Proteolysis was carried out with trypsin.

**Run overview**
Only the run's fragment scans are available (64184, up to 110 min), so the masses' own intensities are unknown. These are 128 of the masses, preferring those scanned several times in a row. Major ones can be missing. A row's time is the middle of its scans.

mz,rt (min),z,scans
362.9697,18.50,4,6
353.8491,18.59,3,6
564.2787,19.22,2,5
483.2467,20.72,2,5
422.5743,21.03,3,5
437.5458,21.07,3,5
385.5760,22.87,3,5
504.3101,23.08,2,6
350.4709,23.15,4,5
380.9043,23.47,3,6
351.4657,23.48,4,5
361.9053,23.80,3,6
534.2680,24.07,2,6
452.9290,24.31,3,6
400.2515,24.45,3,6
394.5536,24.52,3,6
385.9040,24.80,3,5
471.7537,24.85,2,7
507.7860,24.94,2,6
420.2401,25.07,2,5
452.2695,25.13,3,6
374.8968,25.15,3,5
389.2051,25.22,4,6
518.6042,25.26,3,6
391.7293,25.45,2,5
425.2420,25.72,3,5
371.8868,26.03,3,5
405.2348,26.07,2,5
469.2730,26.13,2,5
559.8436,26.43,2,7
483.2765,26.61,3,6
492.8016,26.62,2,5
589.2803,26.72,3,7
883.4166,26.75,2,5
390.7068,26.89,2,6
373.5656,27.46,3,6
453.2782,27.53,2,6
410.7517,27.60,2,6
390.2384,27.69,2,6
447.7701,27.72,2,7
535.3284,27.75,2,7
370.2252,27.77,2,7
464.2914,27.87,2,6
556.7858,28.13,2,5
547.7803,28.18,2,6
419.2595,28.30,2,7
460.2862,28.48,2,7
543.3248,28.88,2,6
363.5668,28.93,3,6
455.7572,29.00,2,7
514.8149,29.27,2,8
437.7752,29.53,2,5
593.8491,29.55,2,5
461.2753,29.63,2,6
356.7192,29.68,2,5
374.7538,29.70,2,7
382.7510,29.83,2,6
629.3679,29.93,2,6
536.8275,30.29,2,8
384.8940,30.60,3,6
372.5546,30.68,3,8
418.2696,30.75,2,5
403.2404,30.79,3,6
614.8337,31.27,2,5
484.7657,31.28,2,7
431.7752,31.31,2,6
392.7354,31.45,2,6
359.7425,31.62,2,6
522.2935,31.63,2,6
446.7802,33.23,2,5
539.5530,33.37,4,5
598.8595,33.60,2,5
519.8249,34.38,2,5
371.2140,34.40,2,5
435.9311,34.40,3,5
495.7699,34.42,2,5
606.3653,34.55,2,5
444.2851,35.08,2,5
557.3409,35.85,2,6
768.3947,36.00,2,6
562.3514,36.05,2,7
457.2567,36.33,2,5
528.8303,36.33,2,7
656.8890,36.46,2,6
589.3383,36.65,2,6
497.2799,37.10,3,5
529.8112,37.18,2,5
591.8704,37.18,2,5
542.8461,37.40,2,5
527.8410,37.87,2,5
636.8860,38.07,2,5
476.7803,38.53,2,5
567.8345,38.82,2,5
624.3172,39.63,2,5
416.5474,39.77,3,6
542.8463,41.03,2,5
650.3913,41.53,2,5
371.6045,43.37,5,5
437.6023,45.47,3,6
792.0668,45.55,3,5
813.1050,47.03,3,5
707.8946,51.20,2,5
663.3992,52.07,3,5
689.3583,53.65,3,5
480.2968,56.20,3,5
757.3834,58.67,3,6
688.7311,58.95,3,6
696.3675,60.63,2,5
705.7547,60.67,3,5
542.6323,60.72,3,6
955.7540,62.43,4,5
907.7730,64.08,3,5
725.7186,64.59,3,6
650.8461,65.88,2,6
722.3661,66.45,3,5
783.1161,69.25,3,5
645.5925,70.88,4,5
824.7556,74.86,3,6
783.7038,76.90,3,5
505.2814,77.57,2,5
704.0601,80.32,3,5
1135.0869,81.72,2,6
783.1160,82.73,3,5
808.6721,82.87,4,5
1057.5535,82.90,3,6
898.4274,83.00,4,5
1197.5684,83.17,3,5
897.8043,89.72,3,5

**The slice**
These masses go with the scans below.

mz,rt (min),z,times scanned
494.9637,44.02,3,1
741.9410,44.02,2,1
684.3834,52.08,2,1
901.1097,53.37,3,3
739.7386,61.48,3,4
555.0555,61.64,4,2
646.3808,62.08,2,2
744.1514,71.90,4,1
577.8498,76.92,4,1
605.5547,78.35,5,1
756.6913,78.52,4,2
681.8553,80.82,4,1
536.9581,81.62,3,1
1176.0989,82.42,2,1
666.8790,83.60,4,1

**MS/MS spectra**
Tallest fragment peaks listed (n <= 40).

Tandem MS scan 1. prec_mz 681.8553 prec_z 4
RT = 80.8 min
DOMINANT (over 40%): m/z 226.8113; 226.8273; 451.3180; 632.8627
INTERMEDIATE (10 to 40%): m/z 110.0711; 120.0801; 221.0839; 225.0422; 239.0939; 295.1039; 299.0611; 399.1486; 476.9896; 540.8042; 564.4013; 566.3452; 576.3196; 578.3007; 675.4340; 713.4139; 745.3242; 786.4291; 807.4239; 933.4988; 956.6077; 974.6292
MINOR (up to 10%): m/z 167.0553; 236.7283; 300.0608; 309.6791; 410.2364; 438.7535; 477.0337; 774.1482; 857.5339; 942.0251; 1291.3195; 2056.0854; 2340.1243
Fragment matches: y1 at 451.32 | y2 at 566.35 | y3 at 713.41 | b6^2 at 540.80 | b7^2 at 576.32 | b8^2 at 632.86 | b11^2 at 807.42 | internal ADPD at 399.15 | F immonium at 120.08
Candidates:
#1 (tmtpro)-RLDEVYALYADPDADFDK(tmtpro) - highly likely, 90%

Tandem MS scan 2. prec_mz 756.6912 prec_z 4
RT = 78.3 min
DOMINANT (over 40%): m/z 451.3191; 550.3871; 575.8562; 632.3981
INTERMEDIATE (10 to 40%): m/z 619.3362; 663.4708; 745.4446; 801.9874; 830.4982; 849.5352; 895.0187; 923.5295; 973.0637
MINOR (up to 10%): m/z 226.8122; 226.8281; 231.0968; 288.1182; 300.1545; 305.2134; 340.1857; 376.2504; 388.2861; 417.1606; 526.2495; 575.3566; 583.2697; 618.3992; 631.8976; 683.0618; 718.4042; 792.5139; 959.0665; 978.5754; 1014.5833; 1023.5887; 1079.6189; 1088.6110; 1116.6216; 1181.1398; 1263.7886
Fragment matches: y1 at 451.32 | y2 at 550.39 | y3 at 663.47 | y4 at 792.51 | y5 at 849.54 | y6 at 978.58 | y7 at 1079.62 | b1 at 376.25 | b3 at 619.34 | b4 at 718.40 | b5^2 at 575.86 | b6 at 1263.79 | b6^2 at 632.40 | b8^2 at 745.44 | b9^2 at 801.99 | b10^2 at 830.50 | b11^2 at 895.02 | b12^2 at 923.53 | b13^2 at 973.06 | b14^2 at 1023.59 | b16^2 at 1116.62 | b17^2 at 1181.14 | b14-H2O^2 at 1014.58 | internal TE at 231.10 | internal TEG at 288.12 | internal ELG at 300.15 | internal LPE at 340.19 | internal TEGE at 417.16 | internal PELGE at 526.25 | internal PELGEG at 583.27 | cleaved tag at 305.21
Candidates:
#1 (tmtpro)-AQDVK(tmtpro)LPELGEGVTEGELVK(tmtpro) - almost certain, 99%

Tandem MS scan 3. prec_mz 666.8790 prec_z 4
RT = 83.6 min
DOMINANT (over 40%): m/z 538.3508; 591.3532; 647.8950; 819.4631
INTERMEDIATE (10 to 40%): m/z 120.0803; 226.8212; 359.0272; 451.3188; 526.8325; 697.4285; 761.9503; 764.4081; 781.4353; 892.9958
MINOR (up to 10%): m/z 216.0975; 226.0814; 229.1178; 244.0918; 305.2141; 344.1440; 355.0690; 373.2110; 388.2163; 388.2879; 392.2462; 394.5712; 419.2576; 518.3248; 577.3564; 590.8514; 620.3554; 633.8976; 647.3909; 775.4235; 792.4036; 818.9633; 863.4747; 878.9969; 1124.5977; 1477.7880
Fragment matches: y1 at 451.32 | y2 at 538.35 | y4 at 781.44 | b1 at 392.25 | b3 at 620.36 | b4^2 at 526.83 | b5^2 at 591.35 | b6^2 at 647.90 | b7^2 at 697.43 | b8^2 at 761.95 | b9^2 at 819.46 | b10^2 at 893.00 | y4-NH3 at 764.41 | y5-NH3 at 863.47 | y7-H2O at 1124.60 | internal NE-CO at 216.10 | internal NE-H2O at 226.08 | internal ID at 229.12 | internal NE at 244.09 | internal VED at 344.14 | F immonium at 120.08 | cleaved tag at 305.21
Candidates:
#1 (tmtpro)-SIDK(tmtpro)EIVEDFVNESK(tmtpro) - almost certain, 99%

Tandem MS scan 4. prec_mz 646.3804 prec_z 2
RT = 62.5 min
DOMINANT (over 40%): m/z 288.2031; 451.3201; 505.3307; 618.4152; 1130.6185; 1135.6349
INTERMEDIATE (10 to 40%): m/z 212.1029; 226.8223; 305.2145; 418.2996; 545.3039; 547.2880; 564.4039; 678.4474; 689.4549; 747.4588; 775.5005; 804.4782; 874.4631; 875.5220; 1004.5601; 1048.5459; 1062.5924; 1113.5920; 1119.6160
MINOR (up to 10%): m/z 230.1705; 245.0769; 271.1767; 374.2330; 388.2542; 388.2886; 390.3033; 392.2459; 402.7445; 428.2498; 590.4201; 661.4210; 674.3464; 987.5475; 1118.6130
Fragment matches: y2 at 288.20 | y5 at 545.30 | y6 at 674.35 | y8 at 874.46 | b1 at 418.30 | b2 at 505.33 | b3 at 618.42 | b4 at 747.46 | b5 at 804.48 | b6 at 875.52 | b7 at 1004.56 | y2-NH3 at 271.18 | a1 at 390.30 | a3 at 590.42 | cleaved tag at 305.21
Candidates:
#1 (tmtpro)-LSIEGAEIR - almost certain, 99%
Probable second peptide in the scan: (tmtpro)-SLIADEDNPNLK(tmtpro) (3+, m/z 646.36): y1 at 451.32 | y2 at 564.40 | y3 at 678.45 | b4 at 689.45 | y4 at 775.50 | b7 at 1048.55

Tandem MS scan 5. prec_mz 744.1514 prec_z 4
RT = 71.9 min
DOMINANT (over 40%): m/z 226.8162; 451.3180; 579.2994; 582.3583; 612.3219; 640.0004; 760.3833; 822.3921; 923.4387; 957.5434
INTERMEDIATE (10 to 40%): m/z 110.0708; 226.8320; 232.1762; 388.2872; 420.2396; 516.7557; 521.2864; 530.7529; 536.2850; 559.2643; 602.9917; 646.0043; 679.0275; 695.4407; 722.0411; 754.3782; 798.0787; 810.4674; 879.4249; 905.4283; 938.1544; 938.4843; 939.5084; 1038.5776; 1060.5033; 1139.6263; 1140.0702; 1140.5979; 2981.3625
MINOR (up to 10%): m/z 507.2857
Fragment matches: y1 at 451.32 | y2 at 582.36 | y3 at 695.44 | y4 at 810.47 | y5 at 939.51 | y6 at 1038.58 | y7 at 1139.63 | y12^2 at 957.54 | b1 at 420.24 | b2 at 521.29 | b4 at 822.39 | b5 at 923.44 | b6 at 1060.50 | b6^2 at 530.75 | b7^2 at 559.26 | b9^3 at 536.29 | b10^3 at 579.30 | b11^3 at 612.32 | b12^3 at 646.00 | b13^3 at 679.03 | b14^3 at 722.04 | b15^2 at 1140.07 | b15^3 at 760.38 | b16^3 at 798.08 | b5-H2O at 905.43 | H immonium at 110.07
Candidates:
#1 (tmtpro)-DTWDTHGGK(tmtpro)EVTVEDLMK(tmtpro) - almost certain, 99%

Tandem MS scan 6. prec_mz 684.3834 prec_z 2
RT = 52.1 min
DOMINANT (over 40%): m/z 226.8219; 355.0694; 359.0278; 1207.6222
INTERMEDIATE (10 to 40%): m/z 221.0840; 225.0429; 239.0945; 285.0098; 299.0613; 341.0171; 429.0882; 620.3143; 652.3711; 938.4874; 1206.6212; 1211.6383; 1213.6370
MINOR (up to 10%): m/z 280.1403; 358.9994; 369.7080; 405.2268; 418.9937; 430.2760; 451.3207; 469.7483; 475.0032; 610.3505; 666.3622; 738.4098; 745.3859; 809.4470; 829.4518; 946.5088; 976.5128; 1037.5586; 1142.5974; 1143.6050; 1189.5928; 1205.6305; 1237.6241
Fragment matches: y4 at 430.28 | y8 at 829.45 | y9 at 976.51 | b3 at 610.35 | b4 at 738.41 | b5 at 809.45 | b6 at 938.49 | b7 at 1037.56
Candidates:
#1 (tmtpro)-SFAQAEVVGR - highly likely, 90%

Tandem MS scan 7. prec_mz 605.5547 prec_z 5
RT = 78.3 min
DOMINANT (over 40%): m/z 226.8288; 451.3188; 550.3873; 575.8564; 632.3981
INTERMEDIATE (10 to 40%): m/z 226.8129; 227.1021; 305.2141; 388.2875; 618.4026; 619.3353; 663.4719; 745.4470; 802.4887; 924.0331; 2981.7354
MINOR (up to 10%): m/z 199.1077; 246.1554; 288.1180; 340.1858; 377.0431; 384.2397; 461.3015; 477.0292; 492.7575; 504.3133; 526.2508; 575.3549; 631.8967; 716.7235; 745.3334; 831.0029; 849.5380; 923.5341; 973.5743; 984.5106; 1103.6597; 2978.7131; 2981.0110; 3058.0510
Same neutral mass as scan 2, in a different charge state and at about the same time. The peaks in common include that scan's b5^2, b6^2, b8^2, b12^2, y1, y2, y3 and y5.
Fragment matches: y1 at 451.32 | y2 at 550.39 | y3 at 663.47 | y5 at 849.54 | b2 at 504.31 | b3 at 619.34 | b5^2 at 575.86 | b6^2 at 632.40 | b8^2 at 745.45 | b12^2 at 923.53 | internal PE-CO at 199.11 | internal PE at 227.10 | internal TEG at 288.12 | internal LPE at 340.19 | internal PELGE at 526.25 | cleaved tag at 305.21 | b12^2 iso1 at 924.03
Candidates:
#1 (tmtpro)-AQDVK(tmtpro)LPELGEGVTEGELVK(tmtpro) - almost certain, 99%

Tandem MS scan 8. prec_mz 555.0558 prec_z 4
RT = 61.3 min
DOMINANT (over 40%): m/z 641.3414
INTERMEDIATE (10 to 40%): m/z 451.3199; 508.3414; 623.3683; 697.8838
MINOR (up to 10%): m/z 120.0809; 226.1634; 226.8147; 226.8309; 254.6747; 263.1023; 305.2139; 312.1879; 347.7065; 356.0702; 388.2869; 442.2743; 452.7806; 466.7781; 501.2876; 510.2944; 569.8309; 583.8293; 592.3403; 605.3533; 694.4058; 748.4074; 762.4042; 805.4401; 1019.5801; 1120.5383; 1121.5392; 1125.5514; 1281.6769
Fragment matches: y1 at 451.32 | y1^2 at 226.16 | y2 at 508.34 | y2^2 at 254.67 | y3 at 623.37 | y3^2 at 312.19 | y4 at 694.41 | y4^2 at 347.71 | b6^2 at 466.78 | b7 at 1019.58 | b7^2 at 510.29 | b8^2 at 583.83 | b9 at 1281.68 | b9^2 at 641.34 | b10^2 at 697.88 | b11^2 at 762.40 | y5-H2O at 805.44 | b7-H2O^2 at 501.29 | internal FD at 263.10 | F immonium at 120.08 | cleaved tag at 305.21
Candidates:
#1 (tmtpro)-LRGETASFDIEAN(deam)GK(tmtpro) - almost certain, 99%

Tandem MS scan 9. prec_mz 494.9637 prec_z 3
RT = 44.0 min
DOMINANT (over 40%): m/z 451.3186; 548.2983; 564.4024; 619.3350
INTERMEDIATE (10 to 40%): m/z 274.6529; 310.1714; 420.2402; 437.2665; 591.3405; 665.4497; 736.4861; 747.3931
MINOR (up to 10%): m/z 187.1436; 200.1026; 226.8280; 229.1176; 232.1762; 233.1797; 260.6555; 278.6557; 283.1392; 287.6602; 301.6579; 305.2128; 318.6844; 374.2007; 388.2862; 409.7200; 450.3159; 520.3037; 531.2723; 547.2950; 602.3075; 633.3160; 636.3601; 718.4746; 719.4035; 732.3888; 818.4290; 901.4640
Fragment matches: y1 at 451.32 | y2 at 564.40 | y3 at 665.45 | y4 at 736.49 | b1 at 420.24 | b2 at 548.30 | b3 at 619.34 | b4 at 747.39 | b5 at 818.43 | y4-H2O at 718.47 | b2-NH3 at 531.27 | b3-NH3 at 602.31 | b6-H2O at 901.46 | a2 at 520.30 | a3 at 591.34 | a4 at 719.40 | internal QA at 200.10 | cleaved tag at 305.21
Candidates:
#1 (tmtpro)-DQAQATLK(tmtpro) - almost certain, 99%

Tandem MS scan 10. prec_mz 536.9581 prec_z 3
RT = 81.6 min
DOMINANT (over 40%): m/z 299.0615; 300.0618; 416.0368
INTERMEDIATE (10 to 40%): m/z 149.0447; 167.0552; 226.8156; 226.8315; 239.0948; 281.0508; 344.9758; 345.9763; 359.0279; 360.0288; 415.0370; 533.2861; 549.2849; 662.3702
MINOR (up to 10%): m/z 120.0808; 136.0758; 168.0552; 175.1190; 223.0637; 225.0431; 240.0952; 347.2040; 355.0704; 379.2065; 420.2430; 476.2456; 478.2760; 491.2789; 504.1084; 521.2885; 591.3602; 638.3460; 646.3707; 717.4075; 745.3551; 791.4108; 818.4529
Fragment matches: y1 at 175.12 | y4 at 533.29 | y5 at 646.37 | y6 at 717.41 | y7 at 818.45 | b1 at 420.24 | b2 at 549.28 | b3 at 662.37 | b4 at 791.41 | a2 at 521.29
Candidates:
#1 (tmtpro)-DEIETALMNIR - highly likely, 90%

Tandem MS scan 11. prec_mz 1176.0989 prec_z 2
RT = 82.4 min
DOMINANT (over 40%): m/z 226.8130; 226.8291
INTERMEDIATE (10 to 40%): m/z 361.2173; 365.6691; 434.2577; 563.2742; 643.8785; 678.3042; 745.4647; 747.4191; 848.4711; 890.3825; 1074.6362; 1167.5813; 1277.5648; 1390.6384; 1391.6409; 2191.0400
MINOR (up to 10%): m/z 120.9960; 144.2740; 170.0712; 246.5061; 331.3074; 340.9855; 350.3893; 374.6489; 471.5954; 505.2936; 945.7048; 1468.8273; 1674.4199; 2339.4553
Fragment matches: y3 at 361.22 | y5 at 563.27 | y6 at 678.30 | y8 at 890.38 | y12 at 1277.56 | y13 at 1390.64 | b1 at 434.26 | b2 at 505.29 | b4 at 747.42 | b5 at 848.47 | b7 at 1074.64 | precursor-NH3^2 at 1167.58 | y13 iso1 at 1391.64
Candidates:
#1 (tmtpro)-EALETILSATQPDDSDSVR - almost certain, 99%

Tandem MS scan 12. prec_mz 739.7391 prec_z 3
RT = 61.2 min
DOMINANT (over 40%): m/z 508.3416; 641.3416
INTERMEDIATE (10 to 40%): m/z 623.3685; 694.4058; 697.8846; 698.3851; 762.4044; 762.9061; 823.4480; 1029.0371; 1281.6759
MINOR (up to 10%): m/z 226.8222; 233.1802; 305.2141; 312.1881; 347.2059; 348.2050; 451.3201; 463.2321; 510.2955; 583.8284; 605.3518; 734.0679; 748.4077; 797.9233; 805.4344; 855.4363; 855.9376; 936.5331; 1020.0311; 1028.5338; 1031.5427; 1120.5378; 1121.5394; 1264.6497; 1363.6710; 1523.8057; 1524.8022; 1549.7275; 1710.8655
Same neutral mass as scan 8, in a different charge state and at about the same time. Recurring here: scan 8's b9^2, b10^2, b11^2, y1, y2, y3, y3^2 and y4.
Fragment matches: y1 at 451.32 | y2 at 508.34 | y3 at 623.37 | y3^2 at 312.19 | y4 at 694.41 | y5 at 823.45 | y6 at 936.53 | b7^2 at 510.30 | b8^2 at 583.83 | b9 at 1281.68 | b9^2 at 641.34 | b10^2 at 697.88 | b11 at 1523.81 | b11^2 at 762.40 | b12^2 at 797.92 | b13^2 at 855.44 | y5-H2O at 805.43 | b9-NH3 at 1264.65 | precursor-NH3^3 at 734.07 | cleaved tag at 305.21 | b10^2 iso1 at 698.39 | b11^2 iso1 at 762.91 | b13^2 iso1 at 855.94 | b11 iso1 at 1524.80
Candidates:
#1 (tmtpro)-LRGETASFDIEAN(deam)GK(tmtpro) - almost certain, 99%

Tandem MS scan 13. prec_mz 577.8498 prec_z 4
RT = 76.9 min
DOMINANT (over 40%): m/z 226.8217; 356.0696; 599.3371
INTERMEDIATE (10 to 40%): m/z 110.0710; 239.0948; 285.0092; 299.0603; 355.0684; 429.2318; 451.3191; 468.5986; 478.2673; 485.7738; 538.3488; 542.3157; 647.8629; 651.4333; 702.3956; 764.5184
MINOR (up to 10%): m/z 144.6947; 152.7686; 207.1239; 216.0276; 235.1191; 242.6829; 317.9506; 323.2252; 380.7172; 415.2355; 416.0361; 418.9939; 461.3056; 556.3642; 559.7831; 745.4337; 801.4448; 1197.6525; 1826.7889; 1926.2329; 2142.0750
Fragment matches: y1 at 451.32 | y2 at 538.35 | y3 at 651.43 | y4 at 764.52 | y7^2 at 556.36 | b4^2 at 429.23 | b5^2 at 485.77 | b6^2 at 542.32 | b7^2 at 599.34 | b8^2 at 647.86 | internal PH-CO at 207.12 | internal PH at 235.12 | H immonium at 110.07
Candidates:
#1 (tmtpro)-WQTHLINPHIILSK(tmtpro) - almost certain, 99%

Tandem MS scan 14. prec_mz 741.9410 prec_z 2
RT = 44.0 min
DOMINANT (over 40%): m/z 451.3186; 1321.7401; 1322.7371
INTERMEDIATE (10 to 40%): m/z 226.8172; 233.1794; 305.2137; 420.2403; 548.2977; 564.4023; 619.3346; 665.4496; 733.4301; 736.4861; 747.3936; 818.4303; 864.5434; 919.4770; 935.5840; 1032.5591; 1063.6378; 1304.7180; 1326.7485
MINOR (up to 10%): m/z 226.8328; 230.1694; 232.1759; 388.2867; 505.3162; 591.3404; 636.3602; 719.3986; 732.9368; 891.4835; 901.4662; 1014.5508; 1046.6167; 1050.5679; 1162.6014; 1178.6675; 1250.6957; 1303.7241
The same neutral mass as scan 9, in a different charge state and at about the same time. The peaks in common include scan 9's b2, b3, b4, b5, y1, y2, y3 and y4.
Fragment matches: y1 at 451.32 | y2 at 564.40 | y3 at 665.45 | y4 at 736.49 | y5 at 864.54 | y6 at 935.58 | y7 at 1063.64 | b1 at 420.24 | b2 at 548.30 | b3 at 619.33 | b4 at 747.39 | b5 at 818.43 | b6 at 919.48 | b7 at 1032.56 | y7-NH3 at 1046.62 | b6-H2O at 901.47 | b7-H2O at 1014.55 | a3 at 591.34 | a4 at 719.40 | a6 at 891.48 | precursor-H2O^2 at 732.94 | precursor-NH3^2 at 733.43 | cleaved tag at 305.21
Candidates:
#1 (tmtpro)-DQAQATLK(tmtpro) - almost certain, 99%

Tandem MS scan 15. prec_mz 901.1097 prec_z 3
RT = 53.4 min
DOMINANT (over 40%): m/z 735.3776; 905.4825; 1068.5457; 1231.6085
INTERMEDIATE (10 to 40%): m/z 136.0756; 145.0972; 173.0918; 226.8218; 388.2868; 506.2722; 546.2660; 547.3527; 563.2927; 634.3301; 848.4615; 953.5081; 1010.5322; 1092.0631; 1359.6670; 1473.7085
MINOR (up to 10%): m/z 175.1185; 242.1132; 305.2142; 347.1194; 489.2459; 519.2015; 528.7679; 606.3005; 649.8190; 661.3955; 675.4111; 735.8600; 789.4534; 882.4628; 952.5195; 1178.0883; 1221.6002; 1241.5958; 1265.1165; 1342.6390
Fragment matches: y1 at 175.12 | y4 at 506.27 | y5 at 563.29 | y6 at 634.33 | y7 at 735.38 | y8 at 848.46 | y9 at 905.48 | y10 at 1068.55 | y11 at 1231.61 | y12 at 1359.67 | y13 at 1473.71 | y14^2 at 953.51 | y15^2 at 1010.53 | y16^2 at 1092.06 | y18^2 at 1178.09 | y19^2 at 1221.60 | y20^2 at 1265.12 | b2 at 173.09 | b6 at 519.20 | b11^2 at 735.86 | y4-NH3 at 489.25 | y5-NH3 at 546.27 | b3-H2O at 242.11 | b9-NH3^2 at 606.30 | a2 at 145.10 | internal SSGD at 347.12 | internal NK(tmtpro) at 547.35 | internal NK(tmtpro)N at 661.40 | internal K(tmtpro)NQ at 675.41 | internal NK(tmtpro)NQ at 789.45 | Y immonium at 136.08 | cleaved tag at 305.21
Candidates:
#1 TASSGDYNK(tmtpro)NQYYGITAGPAYR - almost certain, 99%

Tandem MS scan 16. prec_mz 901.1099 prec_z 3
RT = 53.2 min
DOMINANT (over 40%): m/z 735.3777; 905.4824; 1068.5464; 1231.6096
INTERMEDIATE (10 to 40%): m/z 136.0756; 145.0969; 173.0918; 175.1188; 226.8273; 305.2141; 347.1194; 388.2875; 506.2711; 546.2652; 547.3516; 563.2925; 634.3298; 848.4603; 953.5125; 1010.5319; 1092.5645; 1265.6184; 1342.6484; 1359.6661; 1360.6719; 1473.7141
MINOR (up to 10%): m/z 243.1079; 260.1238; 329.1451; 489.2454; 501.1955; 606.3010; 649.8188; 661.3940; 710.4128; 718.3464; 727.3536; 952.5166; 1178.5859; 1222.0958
The same precursor as scan 15 and at about the same time. Recurring here: that scan's y8, y9, y10, y11, y12, y13, y14^2 and y15^2.
Fragment matches: y1 at 175.12 | y4 at 506.27 | y5 at 563.29 | y6 at 634.33 | y7 at 735.38 | y8 at 848.46 | y9 at 905.48 | y10 at 1068.55 | y11 at 1231.61 | y12 at 1359.67 | y13 at 1473.71 | y14^2 at 953.51 | y15^2 at 1010.53 | b2 at 173.09 | b3 at 260.12 | b10 at 1342.65 | y4-NH3 at 489.25 | y5-NH3 at 546.27 | y7-NH3 at 718.35 | b4-H2O at 329.15 | b6-H2O at 501.20 | b9-NH3^2 at 606.30 | b11-NH3^2 at 727.35 | a2 at 145.10 | internal NQ at 243.11 | internal SSGD at 347.12 | internal NK(tmtpro) at 547.35 | internal NK(tmtpro)N at 661.39 | internal YNK(tmtpro) at 710.41 | Y immonium at 136.08 | cleaved tag at 305.21 | y12 iso1 at 1360.67
Candidates:
#1 TASSGDYNK(tmtpro)NQYYGITAGPAYR - almost certain, 99%

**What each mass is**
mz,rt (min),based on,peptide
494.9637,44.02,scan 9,(tmtpro)-DQAQATLK(tmtpro)
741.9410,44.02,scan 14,(tmtpro)-DQAQATLK(tmtpro)
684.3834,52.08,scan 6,(tmtpro)-SFAQAEVVGR
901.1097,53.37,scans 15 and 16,TASSGDYNK(tmtpro)NQYYGITAGPAYR
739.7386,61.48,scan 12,(tmtpro)-LRGETASFDIEAN(deam)GK(tmtpro)
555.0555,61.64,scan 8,(tmtpro)-LRGETASFDIEAN(deam)GK(tmtpro)
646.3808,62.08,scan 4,(tmtpro)-LSIEGAEIR
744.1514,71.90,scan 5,(tmtpro)-DTWDTHGGK(tmtpro)EVTVEDLMK(tmtpro)
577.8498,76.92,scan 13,(tmtpro)-WQTHLINPHIILSK(tmtpro)
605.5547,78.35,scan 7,(tmtpro)-AQDVK(tmtpro)LPELGEGVTEGELVK(tmtpro)
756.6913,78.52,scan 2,(tmtpro)-AQDVK(tmtpro)LPELGEGVTEGELVK(tmtpro)
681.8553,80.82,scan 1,(tmtpro)-RLDEVYALYADPDADFDK(tmtpro)
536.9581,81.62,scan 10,(tmtpro)-DEIETALMNIR
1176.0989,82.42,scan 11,(tmtpro)-EALETILSATQPDDSDSVR
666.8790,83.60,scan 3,(tmtpro)-SIDK(tmtpro)EIVEDFVNESK(tmtpro)